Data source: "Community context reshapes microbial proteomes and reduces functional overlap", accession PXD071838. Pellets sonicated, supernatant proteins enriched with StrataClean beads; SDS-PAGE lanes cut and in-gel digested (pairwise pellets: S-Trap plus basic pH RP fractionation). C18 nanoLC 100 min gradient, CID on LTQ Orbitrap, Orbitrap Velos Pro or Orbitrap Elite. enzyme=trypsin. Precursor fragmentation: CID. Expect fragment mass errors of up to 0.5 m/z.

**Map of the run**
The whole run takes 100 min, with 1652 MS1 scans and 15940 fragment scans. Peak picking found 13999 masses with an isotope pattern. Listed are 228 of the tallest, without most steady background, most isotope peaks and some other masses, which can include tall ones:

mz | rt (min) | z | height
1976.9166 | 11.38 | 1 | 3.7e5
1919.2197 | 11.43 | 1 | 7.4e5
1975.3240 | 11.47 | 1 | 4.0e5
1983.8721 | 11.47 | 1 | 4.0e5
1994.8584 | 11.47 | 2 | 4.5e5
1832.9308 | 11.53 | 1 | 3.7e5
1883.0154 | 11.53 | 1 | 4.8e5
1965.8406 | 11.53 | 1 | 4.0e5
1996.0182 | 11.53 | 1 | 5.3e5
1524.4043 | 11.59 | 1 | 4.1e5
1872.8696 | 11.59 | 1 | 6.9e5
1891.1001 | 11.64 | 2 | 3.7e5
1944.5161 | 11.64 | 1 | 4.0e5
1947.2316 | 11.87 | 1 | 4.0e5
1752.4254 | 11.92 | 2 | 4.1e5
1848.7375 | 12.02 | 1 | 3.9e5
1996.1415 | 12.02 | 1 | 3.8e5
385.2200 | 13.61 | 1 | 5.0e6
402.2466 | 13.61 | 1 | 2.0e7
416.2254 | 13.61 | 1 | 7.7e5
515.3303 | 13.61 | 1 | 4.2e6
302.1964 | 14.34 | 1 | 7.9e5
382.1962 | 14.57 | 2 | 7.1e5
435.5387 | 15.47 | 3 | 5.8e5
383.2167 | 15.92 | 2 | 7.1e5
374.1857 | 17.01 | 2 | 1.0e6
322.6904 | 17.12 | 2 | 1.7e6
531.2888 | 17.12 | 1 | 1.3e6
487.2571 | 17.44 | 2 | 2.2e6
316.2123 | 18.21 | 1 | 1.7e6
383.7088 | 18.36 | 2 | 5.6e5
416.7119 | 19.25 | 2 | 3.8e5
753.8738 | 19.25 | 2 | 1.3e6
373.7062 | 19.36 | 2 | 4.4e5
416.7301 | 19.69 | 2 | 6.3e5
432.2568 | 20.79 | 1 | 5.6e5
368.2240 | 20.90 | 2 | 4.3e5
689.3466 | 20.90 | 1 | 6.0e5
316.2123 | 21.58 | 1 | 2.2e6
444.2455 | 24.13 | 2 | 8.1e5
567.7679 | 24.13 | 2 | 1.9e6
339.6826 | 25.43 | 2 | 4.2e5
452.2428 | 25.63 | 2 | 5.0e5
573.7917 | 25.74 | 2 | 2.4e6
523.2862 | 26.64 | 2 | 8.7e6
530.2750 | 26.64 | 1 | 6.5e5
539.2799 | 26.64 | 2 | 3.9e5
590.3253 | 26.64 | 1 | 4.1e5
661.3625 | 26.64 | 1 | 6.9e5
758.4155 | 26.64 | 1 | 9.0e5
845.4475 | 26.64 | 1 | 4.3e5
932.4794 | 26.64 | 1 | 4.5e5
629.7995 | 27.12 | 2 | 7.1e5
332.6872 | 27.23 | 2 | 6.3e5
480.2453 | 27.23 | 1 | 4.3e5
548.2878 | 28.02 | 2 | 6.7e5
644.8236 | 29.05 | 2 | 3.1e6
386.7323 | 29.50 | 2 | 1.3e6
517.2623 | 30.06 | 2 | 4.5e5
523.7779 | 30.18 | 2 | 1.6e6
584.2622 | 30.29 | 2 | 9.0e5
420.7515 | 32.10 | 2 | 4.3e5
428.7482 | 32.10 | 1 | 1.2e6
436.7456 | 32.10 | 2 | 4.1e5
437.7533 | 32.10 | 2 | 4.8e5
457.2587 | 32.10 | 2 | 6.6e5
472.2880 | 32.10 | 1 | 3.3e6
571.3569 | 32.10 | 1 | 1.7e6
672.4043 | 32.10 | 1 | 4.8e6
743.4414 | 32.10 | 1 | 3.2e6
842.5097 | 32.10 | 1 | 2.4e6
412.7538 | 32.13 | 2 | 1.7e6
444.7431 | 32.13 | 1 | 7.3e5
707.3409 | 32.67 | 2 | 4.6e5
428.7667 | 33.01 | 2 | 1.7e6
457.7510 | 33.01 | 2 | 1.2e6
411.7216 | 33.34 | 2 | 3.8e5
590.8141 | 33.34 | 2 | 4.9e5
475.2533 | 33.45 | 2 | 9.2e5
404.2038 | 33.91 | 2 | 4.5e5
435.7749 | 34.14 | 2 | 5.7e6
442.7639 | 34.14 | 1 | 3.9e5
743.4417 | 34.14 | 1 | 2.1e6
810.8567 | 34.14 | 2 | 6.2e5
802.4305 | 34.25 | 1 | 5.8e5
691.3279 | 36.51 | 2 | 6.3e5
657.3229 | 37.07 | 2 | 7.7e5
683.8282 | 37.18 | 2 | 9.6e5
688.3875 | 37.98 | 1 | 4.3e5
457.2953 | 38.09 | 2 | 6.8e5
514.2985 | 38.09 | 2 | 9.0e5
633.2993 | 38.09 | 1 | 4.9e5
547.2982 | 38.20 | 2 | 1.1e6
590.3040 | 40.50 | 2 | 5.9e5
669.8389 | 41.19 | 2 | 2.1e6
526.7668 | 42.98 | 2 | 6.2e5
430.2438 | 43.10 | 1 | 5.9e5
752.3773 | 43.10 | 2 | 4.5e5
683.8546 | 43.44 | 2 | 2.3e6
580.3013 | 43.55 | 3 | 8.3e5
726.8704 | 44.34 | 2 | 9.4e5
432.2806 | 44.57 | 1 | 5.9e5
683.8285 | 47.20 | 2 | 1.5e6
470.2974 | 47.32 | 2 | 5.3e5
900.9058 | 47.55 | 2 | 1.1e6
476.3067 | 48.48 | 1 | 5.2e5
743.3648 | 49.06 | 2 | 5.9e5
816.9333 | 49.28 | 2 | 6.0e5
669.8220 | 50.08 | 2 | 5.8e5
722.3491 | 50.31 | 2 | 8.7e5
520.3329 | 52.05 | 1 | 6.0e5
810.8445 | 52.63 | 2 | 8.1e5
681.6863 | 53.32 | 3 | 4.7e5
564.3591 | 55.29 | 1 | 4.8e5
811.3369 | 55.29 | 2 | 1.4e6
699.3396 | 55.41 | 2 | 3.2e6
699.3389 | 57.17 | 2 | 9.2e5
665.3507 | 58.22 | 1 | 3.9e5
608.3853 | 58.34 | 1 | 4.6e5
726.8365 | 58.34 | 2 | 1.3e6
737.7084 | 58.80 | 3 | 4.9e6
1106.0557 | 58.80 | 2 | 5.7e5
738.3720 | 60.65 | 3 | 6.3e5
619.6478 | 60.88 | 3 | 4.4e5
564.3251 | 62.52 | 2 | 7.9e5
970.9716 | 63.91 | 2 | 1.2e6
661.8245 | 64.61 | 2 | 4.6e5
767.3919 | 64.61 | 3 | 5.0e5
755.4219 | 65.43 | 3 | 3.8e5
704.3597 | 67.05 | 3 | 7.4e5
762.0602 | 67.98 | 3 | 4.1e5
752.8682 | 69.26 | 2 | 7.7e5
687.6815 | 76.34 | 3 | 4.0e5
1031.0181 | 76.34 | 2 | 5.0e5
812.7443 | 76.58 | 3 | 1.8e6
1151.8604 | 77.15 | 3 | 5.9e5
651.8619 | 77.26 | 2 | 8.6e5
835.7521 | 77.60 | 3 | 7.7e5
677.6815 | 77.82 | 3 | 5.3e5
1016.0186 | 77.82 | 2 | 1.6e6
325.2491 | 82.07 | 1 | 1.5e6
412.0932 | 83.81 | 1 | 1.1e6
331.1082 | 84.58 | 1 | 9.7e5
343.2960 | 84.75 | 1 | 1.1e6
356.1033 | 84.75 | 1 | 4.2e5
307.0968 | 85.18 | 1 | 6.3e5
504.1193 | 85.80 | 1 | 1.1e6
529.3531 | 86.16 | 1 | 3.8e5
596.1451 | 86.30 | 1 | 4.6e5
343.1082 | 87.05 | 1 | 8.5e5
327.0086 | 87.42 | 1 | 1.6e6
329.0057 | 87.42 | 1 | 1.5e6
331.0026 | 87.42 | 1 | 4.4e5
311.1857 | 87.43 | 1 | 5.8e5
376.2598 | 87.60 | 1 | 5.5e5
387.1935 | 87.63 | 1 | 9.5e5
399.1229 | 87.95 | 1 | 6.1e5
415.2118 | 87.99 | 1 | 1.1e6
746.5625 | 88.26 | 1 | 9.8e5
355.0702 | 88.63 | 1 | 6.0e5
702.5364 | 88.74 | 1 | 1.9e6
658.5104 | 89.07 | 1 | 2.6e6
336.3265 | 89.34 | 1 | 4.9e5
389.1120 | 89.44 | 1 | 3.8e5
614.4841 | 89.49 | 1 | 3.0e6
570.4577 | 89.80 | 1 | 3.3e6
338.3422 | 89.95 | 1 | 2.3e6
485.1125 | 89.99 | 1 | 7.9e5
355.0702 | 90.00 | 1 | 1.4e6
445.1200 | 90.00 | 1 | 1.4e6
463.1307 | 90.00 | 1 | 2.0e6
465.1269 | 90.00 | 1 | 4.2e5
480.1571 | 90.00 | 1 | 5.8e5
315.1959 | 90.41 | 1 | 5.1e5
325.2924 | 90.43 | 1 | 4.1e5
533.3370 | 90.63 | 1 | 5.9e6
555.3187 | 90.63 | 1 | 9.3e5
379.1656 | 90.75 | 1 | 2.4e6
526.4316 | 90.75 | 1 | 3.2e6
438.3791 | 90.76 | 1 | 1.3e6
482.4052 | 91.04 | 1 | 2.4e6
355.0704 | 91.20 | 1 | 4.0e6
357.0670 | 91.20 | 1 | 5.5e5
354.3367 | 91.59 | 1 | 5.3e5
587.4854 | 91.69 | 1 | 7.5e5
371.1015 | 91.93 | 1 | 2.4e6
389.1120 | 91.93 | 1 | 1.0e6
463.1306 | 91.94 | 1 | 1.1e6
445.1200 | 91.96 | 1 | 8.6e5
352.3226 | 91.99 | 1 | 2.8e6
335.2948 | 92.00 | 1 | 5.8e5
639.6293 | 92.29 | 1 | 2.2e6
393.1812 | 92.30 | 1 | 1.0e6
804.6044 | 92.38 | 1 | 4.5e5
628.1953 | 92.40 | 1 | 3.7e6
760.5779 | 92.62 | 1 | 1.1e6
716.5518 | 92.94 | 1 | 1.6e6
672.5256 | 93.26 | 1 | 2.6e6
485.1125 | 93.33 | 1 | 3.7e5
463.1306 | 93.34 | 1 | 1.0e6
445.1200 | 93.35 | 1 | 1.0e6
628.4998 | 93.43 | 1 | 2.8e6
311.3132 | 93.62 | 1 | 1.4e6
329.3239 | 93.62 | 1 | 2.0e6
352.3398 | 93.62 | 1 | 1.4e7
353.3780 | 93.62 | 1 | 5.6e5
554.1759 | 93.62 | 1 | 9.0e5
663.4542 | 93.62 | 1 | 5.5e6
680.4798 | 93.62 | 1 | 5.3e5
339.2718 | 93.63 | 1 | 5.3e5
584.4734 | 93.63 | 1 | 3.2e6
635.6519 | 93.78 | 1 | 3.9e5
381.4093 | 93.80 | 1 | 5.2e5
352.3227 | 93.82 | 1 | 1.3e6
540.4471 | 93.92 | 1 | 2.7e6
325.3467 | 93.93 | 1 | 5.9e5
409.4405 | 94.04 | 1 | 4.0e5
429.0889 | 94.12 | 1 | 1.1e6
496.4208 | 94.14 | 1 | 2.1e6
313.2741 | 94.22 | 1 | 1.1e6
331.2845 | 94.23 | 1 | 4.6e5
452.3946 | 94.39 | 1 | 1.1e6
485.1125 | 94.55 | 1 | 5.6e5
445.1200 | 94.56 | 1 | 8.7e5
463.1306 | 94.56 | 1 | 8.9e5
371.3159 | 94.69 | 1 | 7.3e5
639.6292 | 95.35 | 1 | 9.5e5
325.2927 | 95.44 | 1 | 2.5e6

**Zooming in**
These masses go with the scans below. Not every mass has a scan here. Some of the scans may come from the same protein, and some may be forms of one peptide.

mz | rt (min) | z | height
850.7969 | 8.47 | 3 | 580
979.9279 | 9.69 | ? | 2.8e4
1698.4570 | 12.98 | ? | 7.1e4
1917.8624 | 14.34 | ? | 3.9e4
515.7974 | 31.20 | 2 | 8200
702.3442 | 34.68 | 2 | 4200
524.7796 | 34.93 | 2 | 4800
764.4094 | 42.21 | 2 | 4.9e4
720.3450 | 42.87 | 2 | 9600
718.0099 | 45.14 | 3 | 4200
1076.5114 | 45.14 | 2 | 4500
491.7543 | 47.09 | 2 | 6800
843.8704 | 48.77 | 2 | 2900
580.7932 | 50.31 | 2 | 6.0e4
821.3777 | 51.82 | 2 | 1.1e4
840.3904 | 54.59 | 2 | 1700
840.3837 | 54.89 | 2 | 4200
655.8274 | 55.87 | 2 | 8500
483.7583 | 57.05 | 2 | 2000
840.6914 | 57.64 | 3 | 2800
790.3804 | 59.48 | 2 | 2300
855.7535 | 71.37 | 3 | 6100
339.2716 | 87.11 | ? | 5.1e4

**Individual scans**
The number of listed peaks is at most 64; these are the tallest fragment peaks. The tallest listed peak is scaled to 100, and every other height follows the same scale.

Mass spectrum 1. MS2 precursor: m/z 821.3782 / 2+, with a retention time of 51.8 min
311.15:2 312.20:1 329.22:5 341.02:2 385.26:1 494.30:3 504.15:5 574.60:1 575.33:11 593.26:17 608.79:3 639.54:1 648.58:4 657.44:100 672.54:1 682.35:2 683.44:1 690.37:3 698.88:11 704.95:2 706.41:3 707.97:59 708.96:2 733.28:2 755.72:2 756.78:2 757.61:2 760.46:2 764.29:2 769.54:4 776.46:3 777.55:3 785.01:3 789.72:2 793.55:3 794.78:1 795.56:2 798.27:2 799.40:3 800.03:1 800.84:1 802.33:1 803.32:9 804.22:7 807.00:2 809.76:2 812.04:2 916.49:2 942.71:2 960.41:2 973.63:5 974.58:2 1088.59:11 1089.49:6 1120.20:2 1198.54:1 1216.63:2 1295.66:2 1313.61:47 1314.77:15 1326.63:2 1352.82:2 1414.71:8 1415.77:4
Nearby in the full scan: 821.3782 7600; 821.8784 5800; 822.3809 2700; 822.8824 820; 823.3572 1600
Sequence: NITPQN[Deamidated]GSFTSGFDR
Confidence: 95%
Next best: none
Protein: Putative aldouronate transport system substrate-binding protein (SAMN02745229_01001, A0A1M5WCF6, Butyrivibrio fibrisolvens)
Fragment annotation:
494.30  y4
682.35  y6
973.63  y9
1088.59  y10
1216.63  y11
608.79  y11++
1313.61  y12
657.44  y12++
1414.71  y13
707.97  y13++
329.22  b3
698.88  y13-H2O++
974.58  y9 M+1
1089.49  y10 M+1
1314.77  y12 M+1
1415.77  y13 M+1

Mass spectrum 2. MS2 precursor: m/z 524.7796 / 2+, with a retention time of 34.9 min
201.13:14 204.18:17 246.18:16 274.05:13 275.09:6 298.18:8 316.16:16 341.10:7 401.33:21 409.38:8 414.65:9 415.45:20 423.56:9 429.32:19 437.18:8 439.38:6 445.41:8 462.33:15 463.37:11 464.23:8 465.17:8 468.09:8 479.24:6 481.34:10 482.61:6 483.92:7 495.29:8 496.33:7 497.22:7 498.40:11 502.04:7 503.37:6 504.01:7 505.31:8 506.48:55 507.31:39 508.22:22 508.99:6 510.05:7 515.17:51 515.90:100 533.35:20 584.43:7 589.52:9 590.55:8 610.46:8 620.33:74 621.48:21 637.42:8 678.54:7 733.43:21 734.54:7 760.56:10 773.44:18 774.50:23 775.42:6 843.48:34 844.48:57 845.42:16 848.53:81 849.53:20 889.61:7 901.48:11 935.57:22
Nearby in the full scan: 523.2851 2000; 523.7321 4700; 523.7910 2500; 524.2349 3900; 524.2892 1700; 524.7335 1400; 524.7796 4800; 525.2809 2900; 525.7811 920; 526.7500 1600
Sequence: LSDLSADVTK
Confidence: 99%
Next best: none
Protein: Putative aldouronate transport system substrate-binding protein (SAMN02745229_01001, A0A1M5WCF6, Butyrivibrio fibrisolvens)
Fragment annotation:
462.33  y4
533.35  y5
620.33  y6
733.43  y7
848.53  y8
935.57  y9
201.13  b2
316.16  b3
429.32  b4
298.18  b3-H2O
401.33  a4
773.44  a8
515.90  p-H2O++
621.48  y6 M+1
734.54  y7 M+1
849.53  y8 M+1

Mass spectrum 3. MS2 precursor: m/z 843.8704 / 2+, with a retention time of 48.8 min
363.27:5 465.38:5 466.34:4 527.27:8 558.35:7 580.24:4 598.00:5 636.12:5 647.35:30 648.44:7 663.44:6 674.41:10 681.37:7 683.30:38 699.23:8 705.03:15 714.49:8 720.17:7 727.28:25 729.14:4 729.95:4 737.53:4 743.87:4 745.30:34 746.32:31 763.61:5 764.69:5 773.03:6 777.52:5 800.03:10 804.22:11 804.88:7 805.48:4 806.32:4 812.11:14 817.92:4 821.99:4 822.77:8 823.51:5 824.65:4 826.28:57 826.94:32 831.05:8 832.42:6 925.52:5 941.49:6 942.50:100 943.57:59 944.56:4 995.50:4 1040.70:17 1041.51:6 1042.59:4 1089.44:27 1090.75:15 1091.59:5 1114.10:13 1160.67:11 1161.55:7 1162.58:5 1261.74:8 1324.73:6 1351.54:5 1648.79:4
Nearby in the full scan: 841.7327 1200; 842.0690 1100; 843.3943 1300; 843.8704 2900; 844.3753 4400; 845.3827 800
Sequence: YDFTAM[Oxidation]PVVDNENR
Confidence: 90%
Next best: none
Protein: Magnesium transporter MgtE (SAMN02745229_00395, A0A1M5STJ5, Butyrivibrio fibrisolvens)
Fragment annotation:
647.35  y5
942.50  y8
1089.44  y9
1160.67  y10
1261.74  y11
705.03  y12++
527.27  b4
745.30  b6
941.49  b8
1040.70  b9
925.52  y8-NH3
580.24  b5-H2O
727.28  b6-H2O
648.44  y5 M+1
943.57  y8 M+1
1041.51  b9 M+1
1161.55  y10 M+1

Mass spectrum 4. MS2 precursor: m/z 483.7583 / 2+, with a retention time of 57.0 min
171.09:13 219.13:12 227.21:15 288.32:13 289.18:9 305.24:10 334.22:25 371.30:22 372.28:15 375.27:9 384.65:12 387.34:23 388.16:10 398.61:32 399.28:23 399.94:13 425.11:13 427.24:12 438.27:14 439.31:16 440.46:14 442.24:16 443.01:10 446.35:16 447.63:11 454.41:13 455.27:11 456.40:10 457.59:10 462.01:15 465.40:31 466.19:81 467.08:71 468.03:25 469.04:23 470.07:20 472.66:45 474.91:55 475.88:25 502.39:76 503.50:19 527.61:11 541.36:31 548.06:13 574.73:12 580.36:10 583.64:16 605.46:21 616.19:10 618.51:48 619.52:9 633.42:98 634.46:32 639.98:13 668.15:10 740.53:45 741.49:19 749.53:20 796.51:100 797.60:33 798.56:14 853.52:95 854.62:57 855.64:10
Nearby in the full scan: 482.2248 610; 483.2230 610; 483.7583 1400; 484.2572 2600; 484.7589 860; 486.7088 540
Sequence: IGYMDVLR
Confidence: 99%
Next best: none
Protein: Type VII secretion protein EssC, C-terminal domain-containing protein (SAMN02745229_00377, A0A1M5SRS4, Butyrivibrio fibrisolvens)
Fragment annotation:
288.32  y2
387.34  y3
502.39  y4
633.42  y5
796.51  y6
853.52  y7
171.09  b2
334.22  b3
465.40  b4
580.36  b5
474.91  p-H2O++
503.50  y4 M+1
634.46  y5 M+1
797.60  y6 M+1
854.62  y7 M+1

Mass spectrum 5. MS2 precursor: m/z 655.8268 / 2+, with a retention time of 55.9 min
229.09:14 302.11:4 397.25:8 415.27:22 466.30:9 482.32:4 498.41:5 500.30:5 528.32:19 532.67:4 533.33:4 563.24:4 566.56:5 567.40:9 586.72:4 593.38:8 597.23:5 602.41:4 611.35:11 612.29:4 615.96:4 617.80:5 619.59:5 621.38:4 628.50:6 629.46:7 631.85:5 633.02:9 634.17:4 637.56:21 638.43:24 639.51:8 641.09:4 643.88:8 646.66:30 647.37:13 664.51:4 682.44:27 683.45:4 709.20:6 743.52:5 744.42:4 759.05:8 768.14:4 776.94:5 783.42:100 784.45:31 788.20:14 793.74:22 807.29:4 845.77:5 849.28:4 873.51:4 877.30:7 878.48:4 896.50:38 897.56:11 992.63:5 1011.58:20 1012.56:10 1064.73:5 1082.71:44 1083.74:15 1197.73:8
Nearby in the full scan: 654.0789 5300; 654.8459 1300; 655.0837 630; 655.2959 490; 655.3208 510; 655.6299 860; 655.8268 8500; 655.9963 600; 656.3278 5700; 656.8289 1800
Sequence: IDADLTDTFTAK
Confidence: 99%
Next best: none
Protein: Molecular chaperone HtpG (SAMN02745229_01475, A0A1M5YH52, Butyrivibrio fibrisolvens)
Fragment annotation:
466.30  y4
567.40  y5
682.44  y6
783.42  y7
896.50  y8
1011.58  y9
1082.71  y10
1197.73  y11
229.09  b2
415.27  b4
528.32  b5
629.46  b6
744.42  b7
992.63  b9
397.25  b4-H2O
611.35  b6-H2O
500.30  a5
646.66  p-H2O++
612.29  b6-H2O M+1
683.45  y6 M+1
784.45  y7 M+1
897.56  y8 M+1
1012.56  y9 M+1
1083.74  y10 M+1

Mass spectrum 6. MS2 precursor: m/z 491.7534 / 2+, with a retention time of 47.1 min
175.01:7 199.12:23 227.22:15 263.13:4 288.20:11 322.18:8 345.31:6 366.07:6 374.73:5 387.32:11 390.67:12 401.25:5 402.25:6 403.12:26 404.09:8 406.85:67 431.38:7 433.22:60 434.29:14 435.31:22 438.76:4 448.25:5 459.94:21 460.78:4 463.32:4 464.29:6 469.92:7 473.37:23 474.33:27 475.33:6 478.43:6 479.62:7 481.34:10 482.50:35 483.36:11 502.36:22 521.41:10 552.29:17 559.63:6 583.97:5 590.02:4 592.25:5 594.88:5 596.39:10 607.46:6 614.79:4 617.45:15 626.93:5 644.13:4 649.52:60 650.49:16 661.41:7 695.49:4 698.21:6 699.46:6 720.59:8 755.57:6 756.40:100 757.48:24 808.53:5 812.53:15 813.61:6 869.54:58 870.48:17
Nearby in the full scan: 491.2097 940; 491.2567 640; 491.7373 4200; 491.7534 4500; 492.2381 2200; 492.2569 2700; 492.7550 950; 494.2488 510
Relative to scan 4, this peptide measures about 15.99 Da heavier. The peaks in common include scan 4's y2, y3 and y4. Shifted by that mass: scan 4's b4 to 481.34, b5 to 596.39, y5 to 649.52, y6 to 812.53, y7 to 869.54.
Sequence: IGYM[Oxidation]DVLR
Confidence: 99%
Next best: none
Protein: Type VII secretion protein EssC, C-terminal domain-containing protein (SAMN02745229_00377, A0A1M5SRS4, Butyrivibrio fibrisolvens)
Fragment annotation:
288.20  y2
387.32  y3
502.36  y4
649.52  y5
812.53  y6
406.85  y6++
869.54  y7
435.31  y7++
481.34  b4
596.39  b5
695.49  b6
808.53  b7
463.32  b4-H2O
482.50  p-H2O++
650.49  y5 M+1
813.61  y6 M+1
870.48  y7 M+1

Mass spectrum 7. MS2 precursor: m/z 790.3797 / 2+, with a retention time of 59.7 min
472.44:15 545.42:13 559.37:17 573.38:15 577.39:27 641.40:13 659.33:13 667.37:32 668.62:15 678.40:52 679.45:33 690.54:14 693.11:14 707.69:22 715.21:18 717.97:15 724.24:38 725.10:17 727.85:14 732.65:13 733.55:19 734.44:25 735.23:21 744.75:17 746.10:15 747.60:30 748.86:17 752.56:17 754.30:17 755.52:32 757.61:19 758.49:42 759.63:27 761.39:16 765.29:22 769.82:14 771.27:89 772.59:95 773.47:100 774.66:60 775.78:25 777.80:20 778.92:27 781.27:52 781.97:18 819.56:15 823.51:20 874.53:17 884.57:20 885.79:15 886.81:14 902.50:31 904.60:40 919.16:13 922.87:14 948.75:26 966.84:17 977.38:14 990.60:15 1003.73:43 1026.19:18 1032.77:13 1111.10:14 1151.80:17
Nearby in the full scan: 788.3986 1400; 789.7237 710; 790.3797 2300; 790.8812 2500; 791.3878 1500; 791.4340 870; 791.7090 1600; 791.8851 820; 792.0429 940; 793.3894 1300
Sequence: SNDIM[Oxidation]VLLTEGKED
Confidence: 90%
Next best: none
Protein: Molecular chaperone HtpG (SAMN02745229_01475, A0A1M5YH52, Butyrivibrio fibrisolvens)
Fragment annotation:
678.40  y6
904.60  y8
1003.73  y9
902.50  b8
659.33  b6-NH3
884.57  b8-H2O
559.37  b5-H2O or y5-H2O
577.39  y5 or b5
781.27  p-H2O++

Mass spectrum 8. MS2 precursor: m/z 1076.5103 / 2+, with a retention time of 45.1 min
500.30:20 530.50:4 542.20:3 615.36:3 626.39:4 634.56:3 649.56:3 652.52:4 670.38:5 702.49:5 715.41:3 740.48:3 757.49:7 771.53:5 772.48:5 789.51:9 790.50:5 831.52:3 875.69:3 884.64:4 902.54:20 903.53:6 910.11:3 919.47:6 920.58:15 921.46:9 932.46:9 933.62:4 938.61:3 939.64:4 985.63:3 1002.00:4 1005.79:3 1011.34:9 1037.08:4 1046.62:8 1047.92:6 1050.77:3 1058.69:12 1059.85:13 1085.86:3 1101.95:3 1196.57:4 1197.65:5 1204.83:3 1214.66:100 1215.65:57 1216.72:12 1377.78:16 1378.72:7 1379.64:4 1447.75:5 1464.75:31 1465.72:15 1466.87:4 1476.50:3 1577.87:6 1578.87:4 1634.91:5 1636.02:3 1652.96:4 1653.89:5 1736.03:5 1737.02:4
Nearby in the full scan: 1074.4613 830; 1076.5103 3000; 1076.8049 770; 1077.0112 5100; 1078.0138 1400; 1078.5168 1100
Sequence: TTLTGTISYPANTESDPNNR
Confidence: 99%
Next best: none
Protein: Putative aldouronate transport system substrate-binding protein (SAMN02745229_01001, A0A1M5WCF6, Butyrivibrio fibrisolvens)
Fragment annotation:
500.30  y4
615.36  y5
702.49  y6
831.52  y7
932.46  y8
1046.62  y9
1214.66  y11
1377.78  y12
1464.75  y13
1577.87  y14
789.51  y14++
1736.03  y16
938.61  b9
1652.96  b16
1196.57  y11-H2O
1197.65  y11-NH3
1447.75  y13-NH3
757.49  b8-H2O
920.58  b9-H2O
1634.91  b16-H2O
921.46  b9-H2O M+1
933.62  y8 M+1
1215.65  y11 M+1
1378.72  y12 M+1
1465.72  y13 M+1
1578.87  y14 M+1
1636.02  b16-H2O M+1
1653.89  b16 M+1
1737.02  y16 M+1

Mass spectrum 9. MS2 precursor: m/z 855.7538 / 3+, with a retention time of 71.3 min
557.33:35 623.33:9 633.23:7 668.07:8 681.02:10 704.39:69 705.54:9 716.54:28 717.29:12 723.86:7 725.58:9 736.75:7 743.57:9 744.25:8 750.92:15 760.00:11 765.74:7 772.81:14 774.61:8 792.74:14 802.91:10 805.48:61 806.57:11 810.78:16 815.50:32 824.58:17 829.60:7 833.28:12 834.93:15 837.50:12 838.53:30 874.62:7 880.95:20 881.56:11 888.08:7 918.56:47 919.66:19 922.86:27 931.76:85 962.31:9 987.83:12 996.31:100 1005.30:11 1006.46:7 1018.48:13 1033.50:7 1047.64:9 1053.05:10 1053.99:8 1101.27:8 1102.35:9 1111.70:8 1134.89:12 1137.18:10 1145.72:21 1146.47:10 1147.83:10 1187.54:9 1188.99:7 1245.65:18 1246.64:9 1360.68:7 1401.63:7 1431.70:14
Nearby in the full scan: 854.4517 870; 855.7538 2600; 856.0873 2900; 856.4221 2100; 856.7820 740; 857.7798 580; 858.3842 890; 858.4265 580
Sequence: SGAQVGGGEFQQVDASELTFPLAEK
Confidence: 99%
Next best: none
Protein: Putative aldouronate transport system substrate-binding protein (SAMN02745229_01001, A0A1M5WCF6, Butyrivibrio fibrisolvens)
Fragment annotation:
704.39  y6
805.48  y7
918.56  y8
1047.64  y9
774.61  y14++
838.53  y15++
1033.50  y19++
1111.70  y21++
1018.48  b11
1245.65  b13
623.33  b13++
1360.68  b14
681.02  b14++
1431.70  b15
716.54  b15++
760.00  b16++
824.58  b17++
880.95  b18++
931.76  b19++
1145.72  b23++
829.60  y15-H2O++
750.92  b16-H2O++
815.50  b17-H2O++
1101.27  b22-H2O++
557.33  y5 or b7
996.31  b20-H2O++ or y18-H2O++
1005.30  y18++ or b20++
705.54  y6 M+1
806.57  y7 M+1
919.66  y8 M+1
1246.64  b13 M+1

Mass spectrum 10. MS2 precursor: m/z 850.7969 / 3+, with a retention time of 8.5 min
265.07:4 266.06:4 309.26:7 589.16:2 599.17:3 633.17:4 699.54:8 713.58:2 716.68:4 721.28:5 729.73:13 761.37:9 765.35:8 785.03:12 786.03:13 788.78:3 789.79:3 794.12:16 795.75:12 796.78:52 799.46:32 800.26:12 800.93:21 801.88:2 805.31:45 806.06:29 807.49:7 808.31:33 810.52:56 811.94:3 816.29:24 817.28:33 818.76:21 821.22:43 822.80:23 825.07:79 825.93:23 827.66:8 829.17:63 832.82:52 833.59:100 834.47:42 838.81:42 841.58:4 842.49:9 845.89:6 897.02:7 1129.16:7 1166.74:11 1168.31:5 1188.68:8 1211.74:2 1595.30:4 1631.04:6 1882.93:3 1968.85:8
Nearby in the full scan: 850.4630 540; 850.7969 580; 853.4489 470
Sequence: unidentified

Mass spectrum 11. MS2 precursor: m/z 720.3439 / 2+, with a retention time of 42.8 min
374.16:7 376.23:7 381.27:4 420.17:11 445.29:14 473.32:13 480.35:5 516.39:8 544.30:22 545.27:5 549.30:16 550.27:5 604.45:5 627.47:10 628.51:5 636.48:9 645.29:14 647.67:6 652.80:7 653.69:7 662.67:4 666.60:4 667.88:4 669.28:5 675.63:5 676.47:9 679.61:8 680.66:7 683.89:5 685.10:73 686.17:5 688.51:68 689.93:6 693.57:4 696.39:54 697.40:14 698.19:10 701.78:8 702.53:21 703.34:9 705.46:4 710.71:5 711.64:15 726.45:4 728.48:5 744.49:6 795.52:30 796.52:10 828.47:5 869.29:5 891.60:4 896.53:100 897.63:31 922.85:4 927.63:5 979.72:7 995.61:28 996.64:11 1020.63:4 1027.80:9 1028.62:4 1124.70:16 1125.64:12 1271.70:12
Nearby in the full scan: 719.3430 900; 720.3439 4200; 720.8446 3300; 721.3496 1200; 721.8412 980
Sequence: APM[Oxidation]EVTVFETSGR
Confidence: 99%
Next best: none
Protein: Type VII secretion protein EssC, C-terminal domain-containing protein (SAMN02745229_00377, A0A1M5SRS4, Butyrivibrio fibrisolvens)
Fragment annotation:
420.17  y4
549.30  y5
696.39  y6
795.52  y7
896.53  y8
995.61  y9
1124.70  y10
1271.70  y11
636.48  y11++
685.10  y12++
445.29  b4
544.30  b5
645.29  b6
744.49  b7
891.60  b8
1020.63  b9
726.45  b7-H2O
516.39  a5
627.47  y11-H2O++ or b6-H2O
711.64  p-H2O++
545.27  b5 M+1
550.27  y5 M+1
697.40  y6 M+1
796.52  y7 M+1
897.63  y8 M+1
996.64  y9 M+1
1125.64  y10 M+1

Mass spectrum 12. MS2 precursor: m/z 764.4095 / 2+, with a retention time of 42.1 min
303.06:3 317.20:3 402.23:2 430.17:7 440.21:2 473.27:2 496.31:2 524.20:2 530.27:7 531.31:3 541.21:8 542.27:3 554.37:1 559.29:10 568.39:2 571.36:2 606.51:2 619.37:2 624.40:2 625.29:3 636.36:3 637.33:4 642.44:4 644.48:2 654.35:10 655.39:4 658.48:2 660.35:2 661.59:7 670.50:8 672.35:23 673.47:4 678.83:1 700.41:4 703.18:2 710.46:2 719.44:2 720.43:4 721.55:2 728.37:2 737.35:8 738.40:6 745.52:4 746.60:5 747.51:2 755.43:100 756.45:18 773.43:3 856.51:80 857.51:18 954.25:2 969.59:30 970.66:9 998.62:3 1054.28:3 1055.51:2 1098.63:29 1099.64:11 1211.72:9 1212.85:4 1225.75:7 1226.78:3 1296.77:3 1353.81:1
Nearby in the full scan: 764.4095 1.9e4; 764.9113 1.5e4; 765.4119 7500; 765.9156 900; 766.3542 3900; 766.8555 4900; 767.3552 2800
Sequence: TSQIEITPQGGIAGR
Confidence: 99%
Next best: none
Protein: Type VII secretion protein EssC, C-terminal domain-containing protein (SAMN02745229_00377, A0A1M5SRS4, Butyrivibrio fibrisolvens)
Fragment annotation:
303.06  y3
473.27  y5
530.27  y6
856.51  y9
969.59  y10
1098.63  y11
1211.72  y12
606.51  y12++
670.50  y13++
317.20  b3
430.17  b4
559.29  b5
672.35  b6
773.43  b7
998.62  b9
1225.75  b12
1296.77  b13
1353.81  b14
737.35  y8-H2O
541.21  b5-H2O
654.35  b6-H2O
402.23  a4
644.48  a6
745.52  a7
673.47  b6 M+1
857.51  y9 M+1
970.66  y10 M+1
1099.64  y11 M+1
1212.85  y12 M+1
1226.78  b12 M+1

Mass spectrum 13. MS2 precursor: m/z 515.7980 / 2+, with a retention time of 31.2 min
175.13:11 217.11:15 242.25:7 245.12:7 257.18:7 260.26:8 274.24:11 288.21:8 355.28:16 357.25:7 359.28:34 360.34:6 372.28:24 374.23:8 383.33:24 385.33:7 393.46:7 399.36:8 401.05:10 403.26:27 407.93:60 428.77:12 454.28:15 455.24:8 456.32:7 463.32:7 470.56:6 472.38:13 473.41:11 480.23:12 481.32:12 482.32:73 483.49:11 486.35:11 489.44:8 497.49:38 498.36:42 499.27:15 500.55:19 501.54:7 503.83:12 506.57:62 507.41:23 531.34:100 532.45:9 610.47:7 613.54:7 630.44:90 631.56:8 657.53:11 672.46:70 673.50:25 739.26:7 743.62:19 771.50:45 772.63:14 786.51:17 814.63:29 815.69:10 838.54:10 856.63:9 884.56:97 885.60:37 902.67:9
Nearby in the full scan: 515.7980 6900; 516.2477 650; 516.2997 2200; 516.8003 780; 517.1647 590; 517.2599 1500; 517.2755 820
Sequence: SEAIRDVLK
Confidence: 99%
Next best: none
Protein: Type VII secretion protein EssC, C-terminal domain-containing protein (SAMN02745229_00377, A0A1M5SRS4, Butyrivibrio fibrisolvens)
Fragment annotation:
359.28  y3
630.44  y5
743.62  y6
372.28  y6++
814.63  y7
407.93  y7++
472.38  y8++
217.11  b2
288.21  b3
672.46  b6
771.50  b7
884.56  b8
242.25  y2-H2O
613.54  y5-NH3
463.32  y8-H2O++
383.33  b4-H2O
506.57  p-H2O++
360.34  y3 M+1
631.56  y5 M+1
673.50  b6 M+1
772.63  b7 M+1
815.69  y7 M+1
885.60  b8 M+1

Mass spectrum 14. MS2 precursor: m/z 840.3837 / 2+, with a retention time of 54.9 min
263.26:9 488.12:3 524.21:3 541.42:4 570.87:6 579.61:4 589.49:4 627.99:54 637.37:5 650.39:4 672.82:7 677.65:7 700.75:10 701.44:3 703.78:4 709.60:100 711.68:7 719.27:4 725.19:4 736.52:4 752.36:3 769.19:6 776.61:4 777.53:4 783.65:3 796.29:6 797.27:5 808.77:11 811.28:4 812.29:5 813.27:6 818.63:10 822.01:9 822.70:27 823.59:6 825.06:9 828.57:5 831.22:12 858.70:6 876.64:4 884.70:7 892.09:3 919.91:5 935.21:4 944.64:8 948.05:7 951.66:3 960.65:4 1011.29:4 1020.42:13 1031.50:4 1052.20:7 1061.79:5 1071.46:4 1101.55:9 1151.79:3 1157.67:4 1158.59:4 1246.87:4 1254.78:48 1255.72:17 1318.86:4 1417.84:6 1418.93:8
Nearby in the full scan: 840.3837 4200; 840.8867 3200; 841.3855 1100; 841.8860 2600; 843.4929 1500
Sequence: YVYPNVFM[Oxidation]SEADTK
Confidence: 99%
Next best: none
Protein: Putative aldouronate transport system substrate-binding protein (SAMN02745229_01001, A0A1M5WCF6, Butyrivibrio fibrisolvens)
Fragment annotation:
650.39  y6
944.64  y8
1157.67  y10
579.61  y10++
1254.78  y11
627.99  y11++
1417.84  y12
709.60  y12++
263.26  b2
637.37  b5
736.52  b6
1246.87  b10
700.75  y12-H2O++
831.22  p-H2O++
1255.72  y11 M+1

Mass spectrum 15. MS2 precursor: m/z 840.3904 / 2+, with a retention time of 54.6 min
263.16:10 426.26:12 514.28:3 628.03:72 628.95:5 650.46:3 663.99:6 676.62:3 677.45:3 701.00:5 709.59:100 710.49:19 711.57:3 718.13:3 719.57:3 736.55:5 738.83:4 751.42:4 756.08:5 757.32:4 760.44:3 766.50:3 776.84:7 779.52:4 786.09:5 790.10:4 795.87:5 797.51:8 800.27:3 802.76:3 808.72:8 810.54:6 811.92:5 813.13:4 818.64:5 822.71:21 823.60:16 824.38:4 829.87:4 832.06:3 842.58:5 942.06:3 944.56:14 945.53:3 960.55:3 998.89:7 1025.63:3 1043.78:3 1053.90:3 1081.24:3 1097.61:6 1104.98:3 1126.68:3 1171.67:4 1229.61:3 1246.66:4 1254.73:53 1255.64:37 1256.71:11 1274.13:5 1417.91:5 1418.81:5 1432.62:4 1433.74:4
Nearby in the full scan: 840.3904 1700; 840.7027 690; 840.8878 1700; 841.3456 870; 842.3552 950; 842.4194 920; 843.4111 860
The same precursor as scan 14 and at about the same time. Recurring here: that scan's b6, b10, y6, y8, y11, y11++, y12 and y12++.
Sequence: YVYPNVFM[Oxidation]SEADTK
Confidence: 90%
Next best: none
Protein: Putative aldouronate transport system substrate-binding protein (SAMN02745229_01001, A0A1M5WCF6, Butyrivibrio fibrisolvens)
Fragment annotation:
650.46  y6
797.51  y7
944.56  y8
1254.73  y11
628.03  y11++
1417.91  y12
709.59  y12++
263.16  b2
426.26  b3
736.55  b6
1246.66  b10
1432.62  b12
779.52  y7-H2O
1025.63  y9-H2O
719.57  b6-NH3
1229.61  b10-NH3
945.53  y8 M+1
1255.64  y11 M+1
1418.81  y12 M+1
1433.74  b12 M+1

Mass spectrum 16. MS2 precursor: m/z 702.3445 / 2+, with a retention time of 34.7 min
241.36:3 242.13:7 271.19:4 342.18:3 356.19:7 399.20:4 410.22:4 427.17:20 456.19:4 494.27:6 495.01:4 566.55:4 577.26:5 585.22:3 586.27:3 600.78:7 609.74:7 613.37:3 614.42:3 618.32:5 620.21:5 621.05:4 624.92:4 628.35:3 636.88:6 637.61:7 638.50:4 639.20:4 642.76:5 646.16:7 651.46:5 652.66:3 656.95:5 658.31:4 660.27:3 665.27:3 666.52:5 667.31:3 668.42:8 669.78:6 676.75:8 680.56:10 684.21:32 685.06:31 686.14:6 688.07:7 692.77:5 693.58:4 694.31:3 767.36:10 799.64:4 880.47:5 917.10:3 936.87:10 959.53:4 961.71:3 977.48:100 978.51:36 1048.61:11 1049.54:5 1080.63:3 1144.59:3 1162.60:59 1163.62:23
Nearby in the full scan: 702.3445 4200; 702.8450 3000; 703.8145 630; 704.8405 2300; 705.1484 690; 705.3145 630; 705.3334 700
Sequence: IQNAPLSGEDMTK
Confidence: 99%
Next best: none
Protein: Molecular chaperone HtpG (SAMN02745229_01475, A0A1M5YH52, Butyrivibrio fibrisolvens)
Fragment annotation:
494.27  y4
767.36  y7
880.47  y8
977.48  y9
1048.61  y10
1162.60  y11
242.13  b2
356.19  b3
427.17  b4
959.53  y9-H2O
1144.59  y11-H2O
410.22  b4-NH3
399.20  a4
978.51  y9 M+1
1049.54  y10 M+1
1163.62  y11 M+1

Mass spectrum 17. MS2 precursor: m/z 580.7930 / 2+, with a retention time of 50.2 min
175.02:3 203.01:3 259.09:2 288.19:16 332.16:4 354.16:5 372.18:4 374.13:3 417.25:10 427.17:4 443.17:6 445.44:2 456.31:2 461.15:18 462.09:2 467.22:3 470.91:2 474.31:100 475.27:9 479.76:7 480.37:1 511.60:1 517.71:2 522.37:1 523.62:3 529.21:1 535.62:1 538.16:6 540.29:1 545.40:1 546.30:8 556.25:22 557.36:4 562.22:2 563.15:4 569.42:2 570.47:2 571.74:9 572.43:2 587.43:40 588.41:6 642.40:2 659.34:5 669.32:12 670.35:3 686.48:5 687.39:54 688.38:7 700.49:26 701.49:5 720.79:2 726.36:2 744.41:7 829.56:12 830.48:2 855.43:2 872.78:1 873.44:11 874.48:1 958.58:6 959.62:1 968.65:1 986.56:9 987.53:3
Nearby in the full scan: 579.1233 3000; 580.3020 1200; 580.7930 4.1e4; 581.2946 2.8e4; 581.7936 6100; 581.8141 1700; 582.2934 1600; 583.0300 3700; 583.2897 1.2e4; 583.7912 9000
Sequence: SDEEILGEIR
Confidence: 99%
Next best: none
Protein: Type VII secretion protein EssC, C-terminal domain-containing protein (SAMN02745229_00377, A0A1M5SRS4, Butyrivibrio fibrisolvens)
Fragment annotation:
288.19  y2
417.25  y3
474.31  y4
587.43  y5
700.49  y6
829.56  y7
958.58  y8
203.01  b2
332.16  b3
461.15  b4
687.39  b6
744.41  b7
873.44  b8
986.56  b9
456.31  y4-H2O
570.47  y5-NH3
443.17  b4-H2O
556.25  b5-H2O
669.32  b6-H2O
726.36  b7-H2O
855.43  b8-H2O
546.30  a5
659.34  a6
571.74  p-H2O++
462.09  b4 M+1
475.27  y4 M+1
557.36  b5-H2O M+1
588.41  y5 M+1
670.35  b6-H2O M+1
688.38  b6 M+1
701.49  y6 M+1
830.48  y7 M+1
874.48  b8 M+1
959.62  y8 M+1
987.53  b9 M+1

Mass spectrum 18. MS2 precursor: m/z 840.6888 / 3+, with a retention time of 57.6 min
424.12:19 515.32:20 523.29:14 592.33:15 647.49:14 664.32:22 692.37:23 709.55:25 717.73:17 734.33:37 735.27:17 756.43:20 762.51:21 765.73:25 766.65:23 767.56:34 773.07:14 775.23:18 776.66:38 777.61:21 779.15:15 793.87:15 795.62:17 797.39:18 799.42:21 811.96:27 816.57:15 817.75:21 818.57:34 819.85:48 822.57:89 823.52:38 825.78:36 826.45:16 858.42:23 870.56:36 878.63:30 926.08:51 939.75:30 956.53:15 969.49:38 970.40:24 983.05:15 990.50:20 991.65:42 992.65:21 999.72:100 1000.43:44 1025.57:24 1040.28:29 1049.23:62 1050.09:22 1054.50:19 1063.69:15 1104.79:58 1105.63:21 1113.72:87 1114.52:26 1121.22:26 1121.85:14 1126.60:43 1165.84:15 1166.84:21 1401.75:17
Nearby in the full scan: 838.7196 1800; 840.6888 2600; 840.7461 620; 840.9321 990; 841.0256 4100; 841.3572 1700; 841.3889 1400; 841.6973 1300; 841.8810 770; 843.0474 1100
Sequence: M[Oxidation]FEVFEDDAHTGGVVYDSDSQR
Confidence: 90%
Next best: none
Protein: Type VII secretion protein EssC, C-terminal domain-containing protein (SAMN02745229_00377, A0A1M5SRS4, Butyrivibrio fibrisolvens)
Fragment annotation:
592.33  y5
870.56  y7
969.49  y8
926.08  y17++
999.72  y18++
1049.23  y19++
1113.72  y20++
424.12  b3
523.29  b4
799.42  b6
776.66  b14++
825.78  b15++
767.56  b14-H2O++
970.40  y8 M+1

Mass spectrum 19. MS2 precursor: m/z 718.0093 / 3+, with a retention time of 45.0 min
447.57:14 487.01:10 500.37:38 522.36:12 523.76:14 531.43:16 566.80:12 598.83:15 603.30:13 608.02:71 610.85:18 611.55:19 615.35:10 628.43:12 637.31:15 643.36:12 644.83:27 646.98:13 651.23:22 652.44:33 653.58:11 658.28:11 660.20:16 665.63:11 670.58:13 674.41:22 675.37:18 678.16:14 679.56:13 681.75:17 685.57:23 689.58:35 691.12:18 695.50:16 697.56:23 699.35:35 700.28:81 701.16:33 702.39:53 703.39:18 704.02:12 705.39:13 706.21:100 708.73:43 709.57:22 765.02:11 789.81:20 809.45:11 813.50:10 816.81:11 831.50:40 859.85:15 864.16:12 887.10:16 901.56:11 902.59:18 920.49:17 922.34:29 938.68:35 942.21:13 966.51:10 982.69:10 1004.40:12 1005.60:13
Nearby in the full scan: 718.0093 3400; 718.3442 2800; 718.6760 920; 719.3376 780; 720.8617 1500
The same neutral mass as scan 8, at another charge and at about the same time. Shared peaks include scan 8's b9, y4, y5, y6, y7 and y14++.
Sequence: TTLTGTISYPANTESDPNNR
Confidence: 90%
Next best: none
Protein: Putative aldouronate transport system substrate-binding protein (SAMN02745229_01001, A0A1M5WCF6, Butyrivibrio fibrisolvens)
Fragment annotation:
500.37  y4
615.35  y5
702.39  y6
831.50  y7
608.02  y11++
689.58  y12++
789.81  y14++
938.68  b9
652.44  b13-H2O++
703.39  y6 M+1

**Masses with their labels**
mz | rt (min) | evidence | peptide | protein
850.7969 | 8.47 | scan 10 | unassigned | -
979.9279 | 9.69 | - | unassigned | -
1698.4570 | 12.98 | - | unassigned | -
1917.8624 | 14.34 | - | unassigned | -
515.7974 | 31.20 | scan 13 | SEAIRDVLK | Type VII secretion protein EssC, C-terminal domain-containing protein (A0A1M5SRS4)
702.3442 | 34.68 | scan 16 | IQNAPLSGEDMTK | Molecular chaperone HtpG (A0A1M5YH52)
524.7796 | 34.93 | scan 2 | LSDLSADVTK | Putative aldouronate transport system substrate-binding protein (A0A1M5WCF6)
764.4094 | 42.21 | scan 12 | TSQIEITPQGGIAGR | Type VII secretion protein EssC, C-terminal domain-containing protein (A0A1M5SRS4)
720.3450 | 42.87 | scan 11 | APM[Oxidation]EVTVFETSGR | Type VII secretion protein EssC, C-terminal domain-containing protein (A0A1M5SRS4)
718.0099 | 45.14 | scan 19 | TTLTGTISYPANTESDPNNR | Putative aldouronate transport system substrate-binding protein (A0A1M5WCF6)
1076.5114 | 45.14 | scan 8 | TTLTGTISYPANTESDPNNR | Putative aldouronate transport system substrate-binding protein (A0A1M5WCF6)
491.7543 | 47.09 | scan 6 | IGYM[Oxidation]DVLR | Type VII secretion protein EssC, C-terminal domain-containing protein (A0A1M5SRS4)
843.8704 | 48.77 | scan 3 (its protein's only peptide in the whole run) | YDFTAM[Oxidation]PVVDNENR | Magnesium transporter MgtE (A0A1M5STJ5) (rests on one peptide)
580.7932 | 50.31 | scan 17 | SDEEILGEIR | Type VII secretion protein EssC, C-terminal domain-containing protein (A0A1M5SRS4)
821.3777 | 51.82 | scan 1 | NITPQN[Deamidated]GSFTSGFDR | Putative aldouronate transport system substrate-binding protein (A0A1M5WCF6)
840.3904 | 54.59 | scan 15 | YVYPNVFM[Oxidation]SEADTK | Putative aldouronate transport system substrate-binding protein (A0A1M5WCF6)
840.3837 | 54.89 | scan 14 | YVYPNVFM[Oxidation]SEADTK | Putative aldouronate transport system substrate-binding protein (A0A1M5WCF6)
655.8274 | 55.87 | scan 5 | IDADLTDTFTAK | Molecular chaperone HtpG (A0A1M5YH52)
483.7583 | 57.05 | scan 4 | IGYMDVLR | Type VII secretion protein EssC, C-terminal domain-containing protein (A0A1M5SRS4)
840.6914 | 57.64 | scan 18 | M[Oxidation]FEVFEDDAHTGGVVYDSDSQR | Type VII secretion protein EssC, C-terminal domain-containing protein (A0A1M5SRS4)
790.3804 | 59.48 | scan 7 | SNDIM[Oxidation]VLLTEGKED | Molecular chaperone HtpG (A0A1M5YH52)
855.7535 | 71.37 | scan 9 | SGAQVGGGEFQQVDASELTFPLAEK | Putative aldouronate transport system substrate-binding protein (A0A1M5WCF6)
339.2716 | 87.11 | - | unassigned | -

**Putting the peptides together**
- Scans 1, 2, 8, 9, 14, 15 and 19: 5 peptides of Putative aldouronate transport system substrate-binding protein (SAMN02745229_01001, A0A1M5WCF6, Butyrivibrio fibrisolvens). These scans cover residues 28-72, 353-367, 483-496 and 498-507 of its 555 residues.
- Scans 4, 6, 11, 12, 13, 17 and 18: 6 peptides of Type VII secretion protein EssC, C-terminal domain-containing protein (SAMN02745229_00377, A0A1M5SRS4, Butyrivibrio fibrisolvens). These scans cover residues 1119-1140, 1246-1268, 1294-1302, 1387-1399 and 1447-1456 of its 1581 residues.
- Scans 5, 7 and 16: 3 peptides of Molecular chaperone HtpG (SAMN02745229_01475, A0A1M5YH52, Butyrivibrio fibrisolvens). These scans cover residues 556-567, 680-692 and 697-710 of its 710 residues.